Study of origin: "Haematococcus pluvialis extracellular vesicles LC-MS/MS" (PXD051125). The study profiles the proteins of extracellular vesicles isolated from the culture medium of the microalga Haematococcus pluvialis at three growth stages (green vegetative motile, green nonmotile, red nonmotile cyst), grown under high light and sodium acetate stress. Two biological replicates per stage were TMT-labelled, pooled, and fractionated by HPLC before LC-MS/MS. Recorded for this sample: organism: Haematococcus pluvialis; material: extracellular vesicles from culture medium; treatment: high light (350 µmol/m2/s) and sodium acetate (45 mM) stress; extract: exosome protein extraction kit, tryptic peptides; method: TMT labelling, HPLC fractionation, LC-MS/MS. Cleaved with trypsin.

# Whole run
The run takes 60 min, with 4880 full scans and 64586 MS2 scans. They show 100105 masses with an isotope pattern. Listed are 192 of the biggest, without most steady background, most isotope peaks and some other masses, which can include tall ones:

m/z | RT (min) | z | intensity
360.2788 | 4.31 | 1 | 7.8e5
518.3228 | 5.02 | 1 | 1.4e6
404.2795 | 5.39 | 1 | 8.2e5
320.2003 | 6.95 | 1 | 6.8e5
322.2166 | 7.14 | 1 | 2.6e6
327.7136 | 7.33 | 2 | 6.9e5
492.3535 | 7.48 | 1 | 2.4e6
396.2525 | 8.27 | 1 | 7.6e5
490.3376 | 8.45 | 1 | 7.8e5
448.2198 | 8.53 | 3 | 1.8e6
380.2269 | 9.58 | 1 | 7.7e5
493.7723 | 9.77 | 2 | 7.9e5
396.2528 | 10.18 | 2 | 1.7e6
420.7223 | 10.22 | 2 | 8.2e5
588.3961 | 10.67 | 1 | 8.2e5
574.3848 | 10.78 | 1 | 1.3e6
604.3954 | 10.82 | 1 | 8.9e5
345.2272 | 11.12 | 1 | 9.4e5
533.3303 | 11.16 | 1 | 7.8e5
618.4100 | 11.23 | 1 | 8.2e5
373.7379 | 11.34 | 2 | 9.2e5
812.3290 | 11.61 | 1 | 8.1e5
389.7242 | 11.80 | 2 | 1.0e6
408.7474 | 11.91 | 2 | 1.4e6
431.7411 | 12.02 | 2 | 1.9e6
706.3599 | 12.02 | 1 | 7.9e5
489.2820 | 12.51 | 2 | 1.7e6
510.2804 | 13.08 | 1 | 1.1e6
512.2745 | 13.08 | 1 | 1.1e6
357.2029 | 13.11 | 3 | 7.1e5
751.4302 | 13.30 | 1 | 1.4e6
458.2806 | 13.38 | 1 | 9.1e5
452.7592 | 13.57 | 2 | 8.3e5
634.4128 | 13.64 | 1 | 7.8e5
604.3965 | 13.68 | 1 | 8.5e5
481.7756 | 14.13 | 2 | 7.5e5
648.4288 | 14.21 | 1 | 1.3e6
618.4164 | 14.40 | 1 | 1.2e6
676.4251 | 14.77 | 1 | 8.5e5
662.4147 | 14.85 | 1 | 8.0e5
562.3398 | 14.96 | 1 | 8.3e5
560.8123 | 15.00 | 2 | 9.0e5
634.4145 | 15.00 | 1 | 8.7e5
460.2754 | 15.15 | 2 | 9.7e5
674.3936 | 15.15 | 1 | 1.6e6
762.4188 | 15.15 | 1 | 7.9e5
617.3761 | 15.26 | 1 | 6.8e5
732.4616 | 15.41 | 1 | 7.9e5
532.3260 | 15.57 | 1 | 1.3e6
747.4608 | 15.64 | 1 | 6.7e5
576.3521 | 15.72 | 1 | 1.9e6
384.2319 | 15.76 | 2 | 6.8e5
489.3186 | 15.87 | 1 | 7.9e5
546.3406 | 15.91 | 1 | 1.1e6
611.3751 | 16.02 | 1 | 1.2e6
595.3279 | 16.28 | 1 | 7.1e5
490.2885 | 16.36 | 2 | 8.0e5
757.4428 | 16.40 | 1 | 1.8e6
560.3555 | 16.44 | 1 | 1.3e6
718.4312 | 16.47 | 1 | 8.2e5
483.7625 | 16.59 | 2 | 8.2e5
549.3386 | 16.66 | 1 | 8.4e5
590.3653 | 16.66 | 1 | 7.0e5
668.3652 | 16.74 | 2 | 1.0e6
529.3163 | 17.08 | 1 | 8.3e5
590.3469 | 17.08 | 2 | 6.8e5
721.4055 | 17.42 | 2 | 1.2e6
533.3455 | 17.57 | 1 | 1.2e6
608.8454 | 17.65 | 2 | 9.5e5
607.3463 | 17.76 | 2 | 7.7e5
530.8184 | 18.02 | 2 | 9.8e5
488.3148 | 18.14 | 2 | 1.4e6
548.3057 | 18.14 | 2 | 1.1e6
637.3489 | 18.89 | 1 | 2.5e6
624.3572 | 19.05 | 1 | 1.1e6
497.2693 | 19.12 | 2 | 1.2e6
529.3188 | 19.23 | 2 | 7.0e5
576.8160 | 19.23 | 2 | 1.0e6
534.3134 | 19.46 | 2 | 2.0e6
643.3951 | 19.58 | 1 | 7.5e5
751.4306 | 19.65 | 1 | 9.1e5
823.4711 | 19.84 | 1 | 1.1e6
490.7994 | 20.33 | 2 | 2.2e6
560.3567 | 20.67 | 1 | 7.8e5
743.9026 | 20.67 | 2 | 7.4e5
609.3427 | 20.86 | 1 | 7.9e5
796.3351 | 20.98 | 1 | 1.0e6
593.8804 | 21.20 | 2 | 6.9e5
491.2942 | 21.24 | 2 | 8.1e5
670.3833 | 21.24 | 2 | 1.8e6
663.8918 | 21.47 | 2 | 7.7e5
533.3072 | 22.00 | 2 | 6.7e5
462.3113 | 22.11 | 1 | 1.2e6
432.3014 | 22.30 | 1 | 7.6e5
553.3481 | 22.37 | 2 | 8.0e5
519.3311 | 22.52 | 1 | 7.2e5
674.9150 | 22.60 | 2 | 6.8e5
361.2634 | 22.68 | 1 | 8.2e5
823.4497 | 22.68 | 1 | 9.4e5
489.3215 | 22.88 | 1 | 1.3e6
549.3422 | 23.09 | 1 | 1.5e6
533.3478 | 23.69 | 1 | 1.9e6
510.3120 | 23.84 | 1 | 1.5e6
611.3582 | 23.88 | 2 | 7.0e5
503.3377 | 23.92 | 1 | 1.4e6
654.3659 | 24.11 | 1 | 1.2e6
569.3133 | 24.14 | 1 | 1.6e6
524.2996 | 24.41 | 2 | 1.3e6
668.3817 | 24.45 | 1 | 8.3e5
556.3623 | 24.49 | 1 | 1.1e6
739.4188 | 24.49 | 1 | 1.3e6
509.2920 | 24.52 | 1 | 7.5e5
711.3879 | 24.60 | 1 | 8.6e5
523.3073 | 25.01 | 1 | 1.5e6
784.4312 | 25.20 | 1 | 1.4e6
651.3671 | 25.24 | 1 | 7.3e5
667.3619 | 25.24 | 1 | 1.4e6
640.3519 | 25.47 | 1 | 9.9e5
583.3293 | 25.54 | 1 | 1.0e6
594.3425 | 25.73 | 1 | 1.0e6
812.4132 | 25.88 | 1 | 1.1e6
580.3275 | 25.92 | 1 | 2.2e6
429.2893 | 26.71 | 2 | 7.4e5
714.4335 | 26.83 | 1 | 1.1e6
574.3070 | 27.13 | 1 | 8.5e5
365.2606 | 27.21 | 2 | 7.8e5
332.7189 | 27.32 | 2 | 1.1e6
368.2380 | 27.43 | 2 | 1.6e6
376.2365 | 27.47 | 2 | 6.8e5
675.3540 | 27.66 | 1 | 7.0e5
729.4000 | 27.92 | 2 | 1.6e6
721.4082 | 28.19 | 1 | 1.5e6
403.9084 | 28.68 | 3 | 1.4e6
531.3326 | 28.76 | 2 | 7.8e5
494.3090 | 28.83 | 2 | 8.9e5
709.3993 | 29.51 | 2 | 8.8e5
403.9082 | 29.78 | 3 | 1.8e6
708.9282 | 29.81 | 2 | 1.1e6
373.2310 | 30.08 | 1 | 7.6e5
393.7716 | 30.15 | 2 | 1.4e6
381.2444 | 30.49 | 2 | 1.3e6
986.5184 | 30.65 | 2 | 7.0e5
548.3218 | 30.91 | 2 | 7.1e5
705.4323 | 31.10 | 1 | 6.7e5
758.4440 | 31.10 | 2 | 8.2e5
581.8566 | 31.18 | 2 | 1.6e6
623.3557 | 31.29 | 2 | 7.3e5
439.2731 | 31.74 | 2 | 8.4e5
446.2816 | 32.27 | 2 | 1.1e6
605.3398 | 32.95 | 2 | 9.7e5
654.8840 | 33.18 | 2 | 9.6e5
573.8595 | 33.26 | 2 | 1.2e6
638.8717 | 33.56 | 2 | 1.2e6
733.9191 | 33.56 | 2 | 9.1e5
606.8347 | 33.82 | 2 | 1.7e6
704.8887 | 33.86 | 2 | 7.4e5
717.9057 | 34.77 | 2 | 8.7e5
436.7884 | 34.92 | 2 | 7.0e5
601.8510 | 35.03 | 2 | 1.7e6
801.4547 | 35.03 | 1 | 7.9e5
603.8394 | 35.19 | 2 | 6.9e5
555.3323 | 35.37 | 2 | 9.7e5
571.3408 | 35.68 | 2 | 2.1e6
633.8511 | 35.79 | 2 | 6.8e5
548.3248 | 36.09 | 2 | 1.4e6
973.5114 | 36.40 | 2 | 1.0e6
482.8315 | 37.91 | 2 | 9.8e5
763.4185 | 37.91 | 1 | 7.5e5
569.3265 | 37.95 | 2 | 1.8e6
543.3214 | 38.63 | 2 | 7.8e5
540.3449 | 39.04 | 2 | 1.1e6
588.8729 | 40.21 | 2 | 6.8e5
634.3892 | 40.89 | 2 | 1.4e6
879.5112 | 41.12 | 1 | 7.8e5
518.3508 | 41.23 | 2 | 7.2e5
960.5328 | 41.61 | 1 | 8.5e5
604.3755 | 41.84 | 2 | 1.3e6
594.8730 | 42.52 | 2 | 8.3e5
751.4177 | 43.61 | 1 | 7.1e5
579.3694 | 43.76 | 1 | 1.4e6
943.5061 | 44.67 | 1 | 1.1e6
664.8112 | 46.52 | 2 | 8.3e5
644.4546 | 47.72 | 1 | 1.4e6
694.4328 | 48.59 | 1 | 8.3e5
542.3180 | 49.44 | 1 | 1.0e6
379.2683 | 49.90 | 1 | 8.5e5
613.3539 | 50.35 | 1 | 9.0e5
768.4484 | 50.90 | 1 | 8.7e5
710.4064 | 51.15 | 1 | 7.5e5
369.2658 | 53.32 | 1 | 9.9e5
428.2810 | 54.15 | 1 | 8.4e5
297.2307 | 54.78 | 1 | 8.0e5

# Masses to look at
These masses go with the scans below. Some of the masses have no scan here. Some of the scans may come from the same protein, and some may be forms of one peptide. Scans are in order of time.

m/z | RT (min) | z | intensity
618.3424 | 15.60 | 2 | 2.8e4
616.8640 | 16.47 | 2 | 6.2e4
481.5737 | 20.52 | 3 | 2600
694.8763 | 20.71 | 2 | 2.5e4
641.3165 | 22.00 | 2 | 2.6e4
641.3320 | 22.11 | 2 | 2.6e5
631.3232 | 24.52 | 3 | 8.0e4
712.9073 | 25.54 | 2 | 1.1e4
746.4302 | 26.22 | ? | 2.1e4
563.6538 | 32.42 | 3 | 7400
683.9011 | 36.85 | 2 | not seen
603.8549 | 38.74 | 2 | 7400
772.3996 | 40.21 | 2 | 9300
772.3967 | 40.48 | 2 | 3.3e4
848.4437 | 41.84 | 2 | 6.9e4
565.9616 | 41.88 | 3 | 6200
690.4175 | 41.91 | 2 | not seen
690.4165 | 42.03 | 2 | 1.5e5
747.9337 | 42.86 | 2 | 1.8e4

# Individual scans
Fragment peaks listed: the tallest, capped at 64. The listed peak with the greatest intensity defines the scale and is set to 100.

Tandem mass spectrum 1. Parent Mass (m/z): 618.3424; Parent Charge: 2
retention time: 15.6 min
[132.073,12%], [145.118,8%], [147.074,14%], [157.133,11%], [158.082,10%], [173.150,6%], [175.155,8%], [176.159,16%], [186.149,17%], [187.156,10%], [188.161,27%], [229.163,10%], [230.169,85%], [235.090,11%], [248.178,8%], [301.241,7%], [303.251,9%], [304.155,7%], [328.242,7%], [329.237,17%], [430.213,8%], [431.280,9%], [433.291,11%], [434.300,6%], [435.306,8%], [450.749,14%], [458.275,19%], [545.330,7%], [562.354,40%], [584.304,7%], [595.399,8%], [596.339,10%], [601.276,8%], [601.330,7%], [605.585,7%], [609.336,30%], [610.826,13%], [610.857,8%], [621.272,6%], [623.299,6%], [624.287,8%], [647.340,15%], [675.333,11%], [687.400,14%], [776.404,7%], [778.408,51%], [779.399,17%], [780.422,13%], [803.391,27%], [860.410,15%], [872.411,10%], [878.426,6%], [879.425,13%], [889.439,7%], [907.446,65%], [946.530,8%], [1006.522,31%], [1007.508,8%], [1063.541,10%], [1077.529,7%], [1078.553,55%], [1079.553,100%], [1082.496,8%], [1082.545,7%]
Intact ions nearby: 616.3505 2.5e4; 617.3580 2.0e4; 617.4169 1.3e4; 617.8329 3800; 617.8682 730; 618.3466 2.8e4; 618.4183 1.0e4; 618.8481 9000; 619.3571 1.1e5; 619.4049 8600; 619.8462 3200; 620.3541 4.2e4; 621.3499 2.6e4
Hits:
- (+229.16)-VEC(+57.02)GQGK(+229.16): 95%
Fragment ions: [(230.169, "tag ion"), (907.446, "y6"), (778.408, "y5"), (609.336, "precursor-H2O++"), (803.391, "b5"), (458.275, "b2"), (329.237, "b1"), (860.410, "b6"), (647.340, "a4"), (675.333, "b4"), (433.291, "y2"), (301.241, "a1"), (889.439, "y6-H2O")]

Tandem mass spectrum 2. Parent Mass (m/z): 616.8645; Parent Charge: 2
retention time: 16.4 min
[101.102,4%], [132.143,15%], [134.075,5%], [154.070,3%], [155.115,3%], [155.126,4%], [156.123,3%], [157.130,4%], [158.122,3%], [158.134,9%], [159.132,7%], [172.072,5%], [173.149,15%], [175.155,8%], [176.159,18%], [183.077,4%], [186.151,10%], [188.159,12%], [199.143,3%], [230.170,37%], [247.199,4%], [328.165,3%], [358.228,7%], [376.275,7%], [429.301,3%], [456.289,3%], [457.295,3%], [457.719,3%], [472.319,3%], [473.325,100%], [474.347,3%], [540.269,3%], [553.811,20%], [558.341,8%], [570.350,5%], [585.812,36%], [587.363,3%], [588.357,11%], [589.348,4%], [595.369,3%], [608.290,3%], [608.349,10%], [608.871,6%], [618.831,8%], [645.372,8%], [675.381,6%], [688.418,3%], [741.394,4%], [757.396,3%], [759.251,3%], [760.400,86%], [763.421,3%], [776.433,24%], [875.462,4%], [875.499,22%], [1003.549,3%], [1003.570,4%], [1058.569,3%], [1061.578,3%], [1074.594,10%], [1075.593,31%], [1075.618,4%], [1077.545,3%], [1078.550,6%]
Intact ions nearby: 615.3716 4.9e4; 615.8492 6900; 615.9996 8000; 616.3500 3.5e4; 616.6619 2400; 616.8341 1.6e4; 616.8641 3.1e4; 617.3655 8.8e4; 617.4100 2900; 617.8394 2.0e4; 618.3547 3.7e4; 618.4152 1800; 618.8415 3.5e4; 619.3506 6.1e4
Hits:
- (+229.16)-QVTSDPK(+229.16): 99%
Fragment ions: [(473.325, "y2"), (760.400, "b5"), (230.170, "tag ion"), (776.433, "y5"), (875.499, "y6"), (588.357, "y3"), (608.349, "precursor-NH3++"), (558.341, "b3"), (645.372, "b4"), (358.228, "b1"), (376.275, "y1"), (675.381, "y4"), (570.350, "y3-H2O"), (457.295, "b2"), (429.301, "a2")]

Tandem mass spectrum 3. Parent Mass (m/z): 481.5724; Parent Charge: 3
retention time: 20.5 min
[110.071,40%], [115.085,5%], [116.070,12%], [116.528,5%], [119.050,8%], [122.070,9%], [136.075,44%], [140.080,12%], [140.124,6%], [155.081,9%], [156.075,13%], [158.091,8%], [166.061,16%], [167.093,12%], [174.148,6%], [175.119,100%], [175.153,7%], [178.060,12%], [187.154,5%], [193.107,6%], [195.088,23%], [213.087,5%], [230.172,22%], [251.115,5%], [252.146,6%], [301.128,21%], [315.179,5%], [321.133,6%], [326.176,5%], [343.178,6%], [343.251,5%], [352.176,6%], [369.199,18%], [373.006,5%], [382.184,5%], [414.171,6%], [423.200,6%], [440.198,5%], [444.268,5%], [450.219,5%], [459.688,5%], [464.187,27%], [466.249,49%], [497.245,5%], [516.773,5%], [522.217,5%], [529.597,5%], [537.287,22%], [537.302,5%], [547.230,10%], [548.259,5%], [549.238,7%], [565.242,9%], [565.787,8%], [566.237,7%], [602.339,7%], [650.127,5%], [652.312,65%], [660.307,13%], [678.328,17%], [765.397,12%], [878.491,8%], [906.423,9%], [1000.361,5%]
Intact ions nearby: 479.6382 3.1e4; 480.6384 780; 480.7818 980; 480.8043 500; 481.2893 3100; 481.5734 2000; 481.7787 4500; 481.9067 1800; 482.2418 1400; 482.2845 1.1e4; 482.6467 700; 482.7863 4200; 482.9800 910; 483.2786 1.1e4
Hits:
- YHYTIIDAPGHR: 90%
Fragment ions: [(175.119, "y1"), (652.312, "y6"), (466.249, "y4"), (136.075, "Imm-Y"), (110.071, "Imm-H"), (464.187, "b3"), (195.088, "internal-GH"), (537.287, "y5"), (301.128, "b2"), (369.199, "y3"), (678.328, "b5"), (660.307, "b5-H2O"), (765.397, "y7"), (167.093, "internal-GH-CO"), (547.230, "b4-H2O"), (155.081, "internal-PG"), (565.242, "b4"), (906.423, "b7"), (158.091, "y1-NH3"), (878.491, "y8"), (352.176, "y3-NH3")]

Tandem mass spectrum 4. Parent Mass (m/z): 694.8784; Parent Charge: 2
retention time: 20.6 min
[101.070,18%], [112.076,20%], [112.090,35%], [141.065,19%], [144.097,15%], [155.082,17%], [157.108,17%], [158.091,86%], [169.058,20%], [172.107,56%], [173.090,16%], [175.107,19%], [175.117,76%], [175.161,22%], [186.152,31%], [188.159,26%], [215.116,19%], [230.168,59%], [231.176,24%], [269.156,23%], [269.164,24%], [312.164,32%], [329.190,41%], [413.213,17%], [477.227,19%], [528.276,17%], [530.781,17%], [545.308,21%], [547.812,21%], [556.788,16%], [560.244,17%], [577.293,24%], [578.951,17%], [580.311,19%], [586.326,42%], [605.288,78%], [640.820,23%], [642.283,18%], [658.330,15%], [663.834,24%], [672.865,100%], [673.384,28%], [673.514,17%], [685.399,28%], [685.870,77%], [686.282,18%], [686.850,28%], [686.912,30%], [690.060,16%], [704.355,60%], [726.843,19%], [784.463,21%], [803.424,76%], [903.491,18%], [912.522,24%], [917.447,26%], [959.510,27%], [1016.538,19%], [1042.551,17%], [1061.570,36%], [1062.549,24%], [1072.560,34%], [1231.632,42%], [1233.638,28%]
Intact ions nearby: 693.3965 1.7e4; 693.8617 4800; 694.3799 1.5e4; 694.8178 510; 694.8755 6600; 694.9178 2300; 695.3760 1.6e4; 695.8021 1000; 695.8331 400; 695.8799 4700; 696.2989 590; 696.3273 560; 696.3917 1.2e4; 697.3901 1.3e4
Hits:
- (+229.16)-SC(+57.02)QVVVGTPGR: 99%
Fragment ions: [(158.091, "y1-NH3"), (605.288, "b3"), (685.870, "precursor-H2O++"), (803.424, "b5"), (175.117, "y1"), (704.355, "b4"), (230.168, "tag ion"), (586.326, "y6"), (329.190, "y3"), (1072.560, "y10"), (312.164, "y3-NH3"), (685.399, "y7"), (959.510, "b7"), (912.522, "y9"), (577.293, "a3"), (784.463, "y8"), (477.227, "b2"), (101.070, "Imm-Q"), (155.082, "internal-PG"), (157.108, "y1-H2O"), (413.213, "y4-NH3"), (1042.551, "b8-H2O")]

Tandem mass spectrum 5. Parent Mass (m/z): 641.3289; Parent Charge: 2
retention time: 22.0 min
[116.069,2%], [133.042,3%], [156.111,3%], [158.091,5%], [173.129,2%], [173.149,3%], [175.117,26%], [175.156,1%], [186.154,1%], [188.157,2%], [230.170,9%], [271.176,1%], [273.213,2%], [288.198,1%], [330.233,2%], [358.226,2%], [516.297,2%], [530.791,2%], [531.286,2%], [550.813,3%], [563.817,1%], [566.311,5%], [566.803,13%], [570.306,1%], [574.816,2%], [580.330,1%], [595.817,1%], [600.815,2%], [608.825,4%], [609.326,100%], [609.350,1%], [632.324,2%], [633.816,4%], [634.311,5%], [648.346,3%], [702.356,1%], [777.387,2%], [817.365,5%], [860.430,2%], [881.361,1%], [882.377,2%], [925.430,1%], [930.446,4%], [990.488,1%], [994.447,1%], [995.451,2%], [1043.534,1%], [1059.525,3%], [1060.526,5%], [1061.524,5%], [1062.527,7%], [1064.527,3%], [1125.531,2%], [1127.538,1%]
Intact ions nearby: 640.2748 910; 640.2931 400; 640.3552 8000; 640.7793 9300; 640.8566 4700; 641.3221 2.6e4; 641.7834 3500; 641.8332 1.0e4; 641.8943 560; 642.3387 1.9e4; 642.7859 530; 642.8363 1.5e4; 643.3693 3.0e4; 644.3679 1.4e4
Hits:
- (+229.16)-QM(+15.99)EC(+57.02)SLIR: 99%
Fragment ions: [(609.326, "precursor-CH4SO++"), (175.117, "y1"), (230.170, "tag ion"), (158.091, "y1-NH3"), (817.365, "b5-CH4SO"), (930.446, "b6-CH4SO"), (648.346, "y5"), (133.042, "Imm-C(cam)"), (358.226, "b1"), (777.387, "y6"), (330.233, "a1"), (632.324, "precursor-H2O++"), (995.451, "b6 M+1"), (1043.534, "b7-CH4SO"), (994.447, "b6"), (271.176, "y2-NH3"), (570.306, "b3-CH4SO"), (288.198, "y2"), (881.361, "b5")]

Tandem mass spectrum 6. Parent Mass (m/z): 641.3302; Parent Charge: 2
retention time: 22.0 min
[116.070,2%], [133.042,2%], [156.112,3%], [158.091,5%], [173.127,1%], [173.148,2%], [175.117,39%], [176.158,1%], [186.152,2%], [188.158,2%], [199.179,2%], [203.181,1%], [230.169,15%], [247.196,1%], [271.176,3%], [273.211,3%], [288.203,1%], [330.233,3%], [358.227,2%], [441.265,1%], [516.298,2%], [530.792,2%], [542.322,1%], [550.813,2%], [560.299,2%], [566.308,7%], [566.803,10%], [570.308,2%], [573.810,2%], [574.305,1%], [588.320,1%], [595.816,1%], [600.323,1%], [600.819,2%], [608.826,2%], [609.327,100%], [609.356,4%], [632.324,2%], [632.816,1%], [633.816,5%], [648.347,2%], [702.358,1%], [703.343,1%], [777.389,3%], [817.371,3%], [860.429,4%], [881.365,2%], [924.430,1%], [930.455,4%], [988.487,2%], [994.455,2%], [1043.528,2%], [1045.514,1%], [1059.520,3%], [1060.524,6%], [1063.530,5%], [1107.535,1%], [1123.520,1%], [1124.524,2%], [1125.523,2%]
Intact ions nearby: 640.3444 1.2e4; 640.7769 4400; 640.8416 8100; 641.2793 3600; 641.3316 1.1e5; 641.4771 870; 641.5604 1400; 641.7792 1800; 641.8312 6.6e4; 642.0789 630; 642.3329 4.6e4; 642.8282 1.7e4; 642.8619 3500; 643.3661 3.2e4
The same precursor as scan 5 and at about the same time. Recurring here: that scan's b1, b5, b6, y1, y2, y5 and y6.
Hits:
- (+229.16)-QM(+15.99)EC(+57.02)SLIR: 99%
Fragment ions: [(609.327, "precursor-CH4SO++"), (175.117, "y1"), (230.169, "tag ion"), (158.091, "y1-NH3"), (930.455, "b6-CH4SO"), (860.429, "y7-CH4SO"), (330.233, "a1"), (817.371, "b5-CH4SO"), (271.176, "y2-NH3"), (777.389, "y6"), (1043.528, "b7-CH4SO"), (133.042, "Imm-C(cam)"), (358.227, "b1"), (648.347, "y5"), (881.365, "b5"), (994.455, "b6"), (570.308, "b3-CH4SO"), (632.324, "precursor-H2O++"), (288.203, "y2"), (632.816, "precursor-NH3++"), (1107.535, "b7"), (924.430, "y7"), (441.265, "b2-CH4SO")]

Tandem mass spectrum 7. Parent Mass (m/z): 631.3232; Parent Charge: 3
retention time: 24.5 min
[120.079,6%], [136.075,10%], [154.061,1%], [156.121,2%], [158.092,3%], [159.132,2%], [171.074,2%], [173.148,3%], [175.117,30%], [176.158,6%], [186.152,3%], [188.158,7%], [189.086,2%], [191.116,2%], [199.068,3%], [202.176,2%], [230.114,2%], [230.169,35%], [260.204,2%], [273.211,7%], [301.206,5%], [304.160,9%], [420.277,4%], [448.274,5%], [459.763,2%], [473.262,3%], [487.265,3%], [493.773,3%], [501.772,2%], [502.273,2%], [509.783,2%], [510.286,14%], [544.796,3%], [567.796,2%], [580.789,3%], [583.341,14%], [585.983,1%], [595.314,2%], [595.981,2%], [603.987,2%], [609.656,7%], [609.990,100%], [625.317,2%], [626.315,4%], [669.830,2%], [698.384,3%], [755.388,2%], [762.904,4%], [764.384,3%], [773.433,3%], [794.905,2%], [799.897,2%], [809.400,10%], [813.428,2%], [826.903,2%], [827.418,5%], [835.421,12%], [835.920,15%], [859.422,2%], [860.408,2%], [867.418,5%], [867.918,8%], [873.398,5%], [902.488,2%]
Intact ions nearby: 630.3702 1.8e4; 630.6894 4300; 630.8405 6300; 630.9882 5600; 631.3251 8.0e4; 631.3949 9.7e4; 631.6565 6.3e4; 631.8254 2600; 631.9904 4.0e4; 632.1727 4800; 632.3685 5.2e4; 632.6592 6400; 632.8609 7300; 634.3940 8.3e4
Hits:
- (+229.16)-AFYM(+15.99)DTQK(+229.16)EER: 99%
Fragment ions: [(609.990, "precursor-CH4SO+++"), (230.169, "tag ion"), (175.117, "y1"), (583.341, "a3"), (510.286, "y6++"), (136.075, "Imm-Y"), (809.400, "b5-CH4SO"), (304.160, "y2"), (273.211, "a1"), (120.079, "Imm-F"), (301.206, "b1"), (873.398, "b5"), (448.274, "b2"), (420.277, "a2"), (158.092, "y1-NH3"), (773.433, "y4-NH3"), (625.317, "precursor-H2O+++"), (794.905, "b9++"), (859.422, "b10++"), (567.796, "y7++"), (459.763, "y5++"), (501.772, "y6-NH3++")]

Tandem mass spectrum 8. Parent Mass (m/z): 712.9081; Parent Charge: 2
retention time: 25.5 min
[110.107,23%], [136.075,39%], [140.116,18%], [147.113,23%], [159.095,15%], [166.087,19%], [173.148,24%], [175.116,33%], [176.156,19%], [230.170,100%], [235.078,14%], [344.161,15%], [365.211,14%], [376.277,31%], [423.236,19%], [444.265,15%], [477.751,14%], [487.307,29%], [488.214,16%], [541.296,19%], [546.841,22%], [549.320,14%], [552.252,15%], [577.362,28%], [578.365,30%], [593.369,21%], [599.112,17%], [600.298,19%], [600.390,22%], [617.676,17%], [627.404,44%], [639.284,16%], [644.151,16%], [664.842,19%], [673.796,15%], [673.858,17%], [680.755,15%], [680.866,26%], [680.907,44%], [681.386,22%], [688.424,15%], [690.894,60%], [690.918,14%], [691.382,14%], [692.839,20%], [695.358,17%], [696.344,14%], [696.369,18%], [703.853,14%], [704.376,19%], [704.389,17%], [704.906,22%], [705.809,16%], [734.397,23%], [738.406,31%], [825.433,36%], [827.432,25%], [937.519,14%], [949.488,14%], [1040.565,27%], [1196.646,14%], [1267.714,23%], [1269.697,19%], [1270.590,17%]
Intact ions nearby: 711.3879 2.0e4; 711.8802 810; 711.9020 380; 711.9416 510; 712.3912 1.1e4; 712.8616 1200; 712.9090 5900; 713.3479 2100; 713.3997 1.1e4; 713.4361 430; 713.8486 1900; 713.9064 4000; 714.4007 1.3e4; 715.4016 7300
Hits:
- (+229.16)-GVTISC(+57.02)TTK(+229.16): 90%
Fragment ions: [(230.170, "tag ion"), (825.433, "y5"), (376.277, "y1"), (738.406, "y4"), (578.365, "y3"), (487.307, "b3"), (600.390, "b4"), (704.389, "precursor-NH3++")]

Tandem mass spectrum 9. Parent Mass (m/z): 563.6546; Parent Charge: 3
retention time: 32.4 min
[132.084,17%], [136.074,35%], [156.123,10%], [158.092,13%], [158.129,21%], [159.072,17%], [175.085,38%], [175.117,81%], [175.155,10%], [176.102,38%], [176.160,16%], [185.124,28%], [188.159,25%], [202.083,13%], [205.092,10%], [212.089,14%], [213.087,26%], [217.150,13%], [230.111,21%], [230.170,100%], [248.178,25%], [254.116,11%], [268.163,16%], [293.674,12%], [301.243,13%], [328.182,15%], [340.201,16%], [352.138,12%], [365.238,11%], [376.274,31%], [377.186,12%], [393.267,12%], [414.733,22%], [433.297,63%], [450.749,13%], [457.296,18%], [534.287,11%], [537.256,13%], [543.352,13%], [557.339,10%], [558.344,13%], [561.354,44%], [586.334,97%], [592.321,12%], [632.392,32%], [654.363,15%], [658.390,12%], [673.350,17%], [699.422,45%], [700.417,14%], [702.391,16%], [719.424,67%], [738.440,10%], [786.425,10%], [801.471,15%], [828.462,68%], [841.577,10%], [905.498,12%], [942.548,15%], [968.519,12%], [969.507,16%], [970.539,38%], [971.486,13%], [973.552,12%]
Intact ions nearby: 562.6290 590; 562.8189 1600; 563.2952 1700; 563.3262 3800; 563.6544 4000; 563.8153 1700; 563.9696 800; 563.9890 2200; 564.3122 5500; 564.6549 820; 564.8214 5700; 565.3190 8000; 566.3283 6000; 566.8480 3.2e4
Hits:
- (+229.16)-VQELEAASAQGK(+229.16): 99%
Fragment ions: [(230.170, "tag ion"), (586.334, "b3"), (828.462, "b5"), (719.424, "y5"), (433.297, "y2"), (699.422, "b4"), (561.354, "y3"), (970.539, "b7"), (632.392, "y4"), (376.274, "y1"), (230.111, "internal-AAS"), (457.296, "b2"), (702.391, "y5-NH3"), (942.548, "a7"), (558.344, "a3"), (217.150, "y2++"), (301.243, "a1")]

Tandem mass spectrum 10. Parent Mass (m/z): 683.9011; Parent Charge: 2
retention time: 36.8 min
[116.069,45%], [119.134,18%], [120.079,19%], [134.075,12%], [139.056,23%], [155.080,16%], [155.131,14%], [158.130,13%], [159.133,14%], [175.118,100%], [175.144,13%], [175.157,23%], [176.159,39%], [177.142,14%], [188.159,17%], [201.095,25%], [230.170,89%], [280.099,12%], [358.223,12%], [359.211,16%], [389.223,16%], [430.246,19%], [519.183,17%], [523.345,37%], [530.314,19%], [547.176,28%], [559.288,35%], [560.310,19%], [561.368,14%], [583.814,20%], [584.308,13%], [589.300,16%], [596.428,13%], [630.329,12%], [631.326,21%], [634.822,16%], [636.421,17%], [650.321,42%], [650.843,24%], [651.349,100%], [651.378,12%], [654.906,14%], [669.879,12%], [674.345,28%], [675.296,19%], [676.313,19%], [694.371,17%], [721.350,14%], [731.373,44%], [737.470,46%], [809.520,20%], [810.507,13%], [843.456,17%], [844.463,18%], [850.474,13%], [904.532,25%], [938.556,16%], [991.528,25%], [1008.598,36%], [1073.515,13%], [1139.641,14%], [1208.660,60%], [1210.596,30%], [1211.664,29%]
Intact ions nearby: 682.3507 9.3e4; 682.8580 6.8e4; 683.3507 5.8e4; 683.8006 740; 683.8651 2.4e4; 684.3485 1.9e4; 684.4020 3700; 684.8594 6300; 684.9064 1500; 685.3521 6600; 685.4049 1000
Hits:
- (+229.16)-EAEATLFK(+229.16): 99%
Fragment ions: [(230.170, "tag ion"), (737.470, "y4"), (731.373, "b5"), (523.345, "y2"), (1008.598, "y7"), (559.288, "b3"), (991.528, "b7"), (430.246, "b2"), (120.079, "Imm-F"), (844.463, "b6"), (636.421, "y3"), (359.211, "b1"), (630.329, "b4")]

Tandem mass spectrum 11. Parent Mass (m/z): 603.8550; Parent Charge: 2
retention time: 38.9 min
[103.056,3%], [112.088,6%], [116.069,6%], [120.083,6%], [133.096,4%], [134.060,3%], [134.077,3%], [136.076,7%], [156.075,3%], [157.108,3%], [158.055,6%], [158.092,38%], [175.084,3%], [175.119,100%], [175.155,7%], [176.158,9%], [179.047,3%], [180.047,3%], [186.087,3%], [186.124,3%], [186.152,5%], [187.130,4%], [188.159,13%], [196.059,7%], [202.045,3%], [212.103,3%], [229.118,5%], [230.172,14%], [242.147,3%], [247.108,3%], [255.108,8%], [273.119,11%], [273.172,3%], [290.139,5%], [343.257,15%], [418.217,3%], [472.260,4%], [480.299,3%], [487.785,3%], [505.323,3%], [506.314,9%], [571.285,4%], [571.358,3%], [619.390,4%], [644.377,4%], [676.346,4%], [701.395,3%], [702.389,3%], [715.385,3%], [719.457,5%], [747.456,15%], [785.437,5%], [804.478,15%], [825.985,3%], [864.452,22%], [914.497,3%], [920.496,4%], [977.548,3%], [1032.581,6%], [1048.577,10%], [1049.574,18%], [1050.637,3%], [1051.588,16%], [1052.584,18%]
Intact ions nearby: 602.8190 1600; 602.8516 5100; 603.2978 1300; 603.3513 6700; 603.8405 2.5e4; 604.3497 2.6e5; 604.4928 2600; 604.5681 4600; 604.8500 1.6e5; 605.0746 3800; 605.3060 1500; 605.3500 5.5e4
Hits:
- (+229.16)-LYLQGIDR: 99%
Fragment ions: [(175.119, "y1"), (158.092, "y1-NH3"), (864.452, "y7"), (343.257, "b1"), (747.456, "b4"), (804.478, "b5"), (273.119, "y2-NH3"), (506.314, "b2"), (136.076, "Imm-Y"), (112.088, "Imm-R-NH3"), (1032.581, "b7"), (229.118, "internal-ID"), (290.139, "y2"), (719.457, "a4"), (571.285, "y5-NH3"), (619.390, "b3"), (701.395, "y6"), (242.147, "internal-LQ"), (157.108, "y1-H2O"), (186.087, "internal-QG")]

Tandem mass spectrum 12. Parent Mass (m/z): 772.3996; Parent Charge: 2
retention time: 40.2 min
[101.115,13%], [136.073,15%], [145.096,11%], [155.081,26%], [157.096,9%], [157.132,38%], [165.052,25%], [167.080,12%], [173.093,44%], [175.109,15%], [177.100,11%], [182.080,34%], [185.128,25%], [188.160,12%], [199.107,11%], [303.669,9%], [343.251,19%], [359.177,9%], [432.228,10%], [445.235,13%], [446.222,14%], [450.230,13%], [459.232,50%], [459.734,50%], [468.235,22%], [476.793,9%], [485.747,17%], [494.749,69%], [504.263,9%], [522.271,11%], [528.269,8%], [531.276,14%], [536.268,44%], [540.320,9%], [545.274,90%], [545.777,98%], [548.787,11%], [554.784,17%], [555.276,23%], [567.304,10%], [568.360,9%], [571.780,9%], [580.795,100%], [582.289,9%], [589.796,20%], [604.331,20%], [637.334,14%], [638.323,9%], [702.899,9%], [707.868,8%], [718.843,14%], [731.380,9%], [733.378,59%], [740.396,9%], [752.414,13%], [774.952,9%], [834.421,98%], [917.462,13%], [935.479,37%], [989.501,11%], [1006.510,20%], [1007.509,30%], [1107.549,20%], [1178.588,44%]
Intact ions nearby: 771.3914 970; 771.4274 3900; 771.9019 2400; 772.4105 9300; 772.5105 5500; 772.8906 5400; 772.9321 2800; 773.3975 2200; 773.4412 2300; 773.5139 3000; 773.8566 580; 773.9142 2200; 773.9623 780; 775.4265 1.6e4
Hits:
- (+229.16)-LM(+15.99)NETTATALAY: 99%
Fragment ions: [(834.421, "b5"), (733.378, "b4"), (1178.588, "b9"), (935.479, "b6"), (182.080, "y1"), (1006.510, "b7"), (1107.549, "b8"), (604.331, "b3"), (343.251, "b1"), (136.073, "Imm-Y"), (917.462, "b6-H2O"), (740.396, "precursor-CH4SO++")]

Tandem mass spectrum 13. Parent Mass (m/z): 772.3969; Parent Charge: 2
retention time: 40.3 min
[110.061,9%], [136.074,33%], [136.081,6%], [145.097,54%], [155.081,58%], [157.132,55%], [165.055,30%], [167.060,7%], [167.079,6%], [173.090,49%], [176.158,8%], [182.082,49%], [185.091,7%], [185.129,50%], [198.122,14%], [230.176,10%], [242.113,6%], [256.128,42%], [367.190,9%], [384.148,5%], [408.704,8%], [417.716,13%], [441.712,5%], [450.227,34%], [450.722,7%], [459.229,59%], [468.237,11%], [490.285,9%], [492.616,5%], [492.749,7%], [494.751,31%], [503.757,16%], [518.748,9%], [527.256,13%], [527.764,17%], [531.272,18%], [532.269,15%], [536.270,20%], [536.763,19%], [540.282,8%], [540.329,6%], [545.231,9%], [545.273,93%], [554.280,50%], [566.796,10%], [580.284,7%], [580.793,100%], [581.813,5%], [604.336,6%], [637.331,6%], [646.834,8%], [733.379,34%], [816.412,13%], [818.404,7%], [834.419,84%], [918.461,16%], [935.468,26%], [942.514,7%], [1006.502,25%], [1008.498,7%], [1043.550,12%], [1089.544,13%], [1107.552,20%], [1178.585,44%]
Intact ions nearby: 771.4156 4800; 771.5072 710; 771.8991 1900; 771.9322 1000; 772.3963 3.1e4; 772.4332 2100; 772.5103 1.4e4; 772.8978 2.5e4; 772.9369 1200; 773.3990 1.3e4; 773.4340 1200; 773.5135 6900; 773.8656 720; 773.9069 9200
The same precursor as scan 12 and at about the same time. Recurring here: that scan's b3, b4, b5, b6, b7, b8, b9 and y1.
Hits:
- (+229.16)-LM(+15.99)NETTATALAY: 99%
Fragment ions: [(834.419, "b5"), (182.082, "y1"), (1178.585, "b9"), (733.379, "b4"), (136.074, "Imm-Y"), (935.468, "b6"), (1006.502, "b7"), (1107.552, "b8"), (918.461, "b6-NH3"), (1089.544, "b8-H2O"), (816.412, "b5-H2O"), (1043.550, "b8-CH4SO"), (490.285, "b2"), (540.329, "b3-CH4SO"), (604.336, "b3")]

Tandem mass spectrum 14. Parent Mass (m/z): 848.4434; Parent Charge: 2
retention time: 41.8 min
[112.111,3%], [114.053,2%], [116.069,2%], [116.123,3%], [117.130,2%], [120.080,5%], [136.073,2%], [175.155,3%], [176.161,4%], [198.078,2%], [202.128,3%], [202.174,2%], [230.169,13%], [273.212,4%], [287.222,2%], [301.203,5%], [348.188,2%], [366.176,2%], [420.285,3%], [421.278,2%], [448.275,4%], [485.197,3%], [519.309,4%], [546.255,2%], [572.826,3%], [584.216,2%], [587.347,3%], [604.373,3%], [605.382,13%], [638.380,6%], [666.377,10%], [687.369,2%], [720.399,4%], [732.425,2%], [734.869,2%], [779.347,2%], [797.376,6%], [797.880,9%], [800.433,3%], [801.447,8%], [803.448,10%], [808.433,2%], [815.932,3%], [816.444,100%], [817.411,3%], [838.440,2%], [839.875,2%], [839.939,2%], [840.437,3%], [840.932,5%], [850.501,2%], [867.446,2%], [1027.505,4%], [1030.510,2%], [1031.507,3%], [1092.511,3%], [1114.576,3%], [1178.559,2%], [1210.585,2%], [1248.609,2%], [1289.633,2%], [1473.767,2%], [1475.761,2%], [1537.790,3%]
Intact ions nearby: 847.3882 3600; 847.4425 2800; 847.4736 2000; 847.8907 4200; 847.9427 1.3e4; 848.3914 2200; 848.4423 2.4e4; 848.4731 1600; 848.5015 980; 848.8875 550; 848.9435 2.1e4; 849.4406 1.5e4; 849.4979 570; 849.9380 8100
Hits:
- (+229.16)-AFAFYM(+15.99)DTQK(+229.16): 99%
Fragment ions: [(816.444, "precursor-CH4SO++"), (230.169, "tag ion"), (605.382, "y3"), (803.448, "y5-CH4SO"), (666.377, "b4"), (638.380, "a4"), (301.203, "b1"), (840.932, "precursor-NH3++ M+2"), (120.080, "Imm-F"), (519.309, "b3"), (1027.505, "b7-CH4SO"), (720.399, "y4"), (448.275, "b2"), (273.212, "a1"), (840.437, "precursor-NH3++ M+1"), (420.285, "a2"), (136.073, "Imm-Y"), (1248.609, "y8"), (1030.510, "y6"), (839.939, "precursor-NH3++"), (867.446, "y5")]

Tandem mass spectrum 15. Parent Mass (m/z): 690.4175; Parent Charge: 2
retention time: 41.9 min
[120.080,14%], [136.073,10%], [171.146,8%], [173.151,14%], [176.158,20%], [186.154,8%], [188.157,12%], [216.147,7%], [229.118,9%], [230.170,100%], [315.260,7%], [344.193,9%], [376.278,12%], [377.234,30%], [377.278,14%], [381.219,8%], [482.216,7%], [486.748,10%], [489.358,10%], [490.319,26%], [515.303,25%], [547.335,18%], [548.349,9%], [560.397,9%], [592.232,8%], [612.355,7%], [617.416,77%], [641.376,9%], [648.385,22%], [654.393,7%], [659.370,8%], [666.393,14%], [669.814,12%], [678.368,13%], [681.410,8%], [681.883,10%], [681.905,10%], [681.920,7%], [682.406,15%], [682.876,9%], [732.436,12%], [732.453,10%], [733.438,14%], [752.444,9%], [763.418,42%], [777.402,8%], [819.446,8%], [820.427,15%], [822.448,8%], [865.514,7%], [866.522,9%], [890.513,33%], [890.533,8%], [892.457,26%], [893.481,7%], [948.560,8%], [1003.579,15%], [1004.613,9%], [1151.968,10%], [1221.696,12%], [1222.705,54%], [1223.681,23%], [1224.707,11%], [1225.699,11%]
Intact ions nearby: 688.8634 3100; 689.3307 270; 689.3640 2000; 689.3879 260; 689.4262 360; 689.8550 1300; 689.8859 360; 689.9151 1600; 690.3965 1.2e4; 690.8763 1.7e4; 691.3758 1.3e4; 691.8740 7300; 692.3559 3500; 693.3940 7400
Hits:
- (+229.16)-FLGTDGLAK(+229.16): 99%
Fragment ions: [(230.170, "tag ion"), (617.416, "y4"), (763.418, "b5"), (890.513, "y7"), (377.234, "b1"), (490.319, "b2"), (648.385, "b4"), (547.335, "b3"), (820.427, "b6"), (682.406, "precursor-NH3++ M+1"), (1003.579, "y8"), (120.080, "Imm-F"), (376.278, "y1"), (732.453, "y5"), (681.905, "precursor-NH3++"), (560.397, "y3"), (681.410, "precursor-H2O++")]

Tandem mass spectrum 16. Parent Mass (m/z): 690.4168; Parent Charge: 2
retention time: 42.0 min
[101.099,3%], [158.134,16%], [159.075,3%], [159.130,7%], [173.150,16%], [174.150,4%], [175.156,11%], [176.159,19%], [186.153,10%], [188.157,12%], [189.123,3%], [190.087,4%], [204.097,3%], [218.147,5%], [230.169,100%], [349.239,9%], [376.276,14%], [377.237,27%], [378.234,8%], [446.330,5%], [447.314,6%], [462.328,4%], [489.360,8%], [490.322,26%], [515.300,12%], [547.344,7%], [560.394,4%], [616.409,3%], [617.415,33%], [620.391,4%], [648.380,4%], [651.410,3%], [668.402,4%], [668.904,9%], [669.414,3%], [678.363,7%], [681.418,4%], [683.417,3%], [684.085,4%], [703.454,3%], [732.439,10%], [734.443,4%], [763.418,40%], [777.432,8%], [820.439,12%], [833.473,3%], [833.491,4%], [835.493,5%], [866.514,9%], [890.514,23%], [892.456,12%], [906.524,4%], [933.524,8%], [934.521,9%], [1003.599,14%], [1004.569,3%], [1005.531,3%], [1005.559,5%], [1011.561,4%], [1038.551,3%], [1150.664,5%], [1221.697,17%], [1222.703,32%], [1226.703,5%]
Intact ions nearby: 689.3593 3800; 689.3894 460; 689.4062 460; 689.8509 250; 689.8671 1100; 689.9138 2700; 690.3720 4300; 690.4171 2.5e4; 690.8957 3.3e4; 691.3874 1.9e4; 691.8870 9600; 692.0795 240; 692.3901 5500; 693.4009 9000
The same precursor as scan 15 and at about the same time. Shared peaks include that scan's b5, b6, y1, y3, y4, y5, y7 and y8.
Hits:
- (+229.16)-FLGTDGLAK(+229.16): 99%
Fragment ions: [(230.169, "tag ion"), (763.418, "b5"), (617.415, "y4"), (377.237, "b1"), (490.322, "b2"), (890.514, "y7"), (376.276, "y1"), (1003.599, "y8"), (820.439, "b6"), (732.439, "y5"), (934.521, "b7 M+1"), (349.239, "a1"), (933.524, "b7"), (547.344, "b3"), (447.314, "y2"), (560.394, "y3"), (462.328, "a2"), (681.418, "precursor-H2O++"), (833.491, "y6"), (1004.569, "b8")]

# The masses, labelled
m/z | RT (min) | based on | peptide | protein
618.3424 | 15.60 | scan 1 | (+229.16)-VEC(+57.02)GQGK(+229.16) | Tr-type G domain-containing protein (A0A699Z480)
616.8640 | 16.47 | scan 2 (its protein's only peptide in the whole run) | (+229.16)-QVTSDPK(+229.16) | Phospholipid-transporting ATPase (A0A699YYC8) (rests on one peptide)
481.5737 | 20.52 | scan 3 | YHYTIIDAPGHR | Tr-type G domain-containing protein (A0A699Z480)
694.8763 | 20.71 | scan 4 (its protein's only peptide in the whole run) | (+229.16)-SC(+57.02)QVVVGTPGR | Helicase ATP-binding domain-containing protein (A0A699ZDU4) (rests on one peptide)
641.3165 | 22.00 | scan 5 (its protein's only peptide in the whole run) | (+229.16)-QM(+15.99)EC(+57.02)SLIR | Prolyl endopeptidase-like isoform A (A0A6A0A099) (rests on one peptide)
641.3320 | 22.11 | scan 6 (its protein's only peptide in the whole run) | (+229.16)-QM(+15.99)EC(+57.02)SLIR | Prolyl endopeptidase-like isoform A (A0A6A0A099) (rests on one peptide)
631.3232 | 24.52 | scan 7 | (+229.16)-AFYM(+15.99)DTQK(+229.16)EER | Tr-type G domain-containing protein (A0A699Z480)
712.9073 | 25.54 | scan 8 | (+229.16)-GVTISC(+57.02)TTK(+229.16) | Tr-type G domain-containing protein (A0A699Z480)
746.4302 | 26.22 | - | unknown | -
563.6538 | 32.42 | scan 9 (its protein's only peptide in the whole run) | (+229.16)-VQELEAASAQGK(+229.16) | Uncharacterized protein (A0A6A0A246) (rests on one peptide)
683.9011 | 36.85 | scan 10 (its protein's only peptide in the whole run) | (+229.16)-EAEATLFK(+229.16) | Peptidylprolyl isomerase (A0A699YIK2) (rests on one peptide)
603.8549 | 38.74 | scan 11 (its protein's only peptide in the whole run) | (+229.16)-LYLQGIDR | CRAL-TRIO domain-containing protein (A0A699ZGW3) (rests on one peptide)
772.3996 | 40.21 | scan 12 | (+229.16)-LM(+15.99)NETTATALAY | Heat shock protein 70E (A0A699YWK3)
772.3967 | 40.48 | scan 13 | (+229.16)-LM(+15.99)NETTATALAY | Heat shock protein 70E (A0A699YWK3)
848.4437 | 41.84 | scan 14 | (+229.16)-AFAFYM(+15.99)DTQK(+229.16) | Tr-type G domain-containing protein (A0A699Z480)
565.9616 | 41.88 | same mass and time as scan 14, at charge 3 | (+229.16)-AFAFYM(+15.99)DTQK(+229.16) | Tr-type G domain-containing protein (A0A699Z480)
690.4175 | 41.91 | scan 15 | (+229.16)-FLGTDGLAK(+229.16) | Heat shock protein 70E (A0A699YWK3)
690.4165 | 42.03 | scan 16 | (+229.16)-FLGTDGLAK(+229.16) | Heat shock protein 70E (A0A699YWK3)
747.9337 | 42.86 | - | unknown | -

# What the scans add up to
- Scans 1, 3, 7, 8 and 14: 5 peptides of Tr-type G domain-containing protein (HaLaN_05543, A0A699Z480, Haematococcus lacustris). These scans cover residues 61-73, 76-84, 91-102 and 315-321 of its 525 residues.
- Scans 12, 13, 15 and 16: 2 peptides of Heat shock protein 70E (HaLaN_10681, A0A699YWK3, Haematococcus lacustris). These scans cover residues 49-57 and 172-183 of its 407 residues.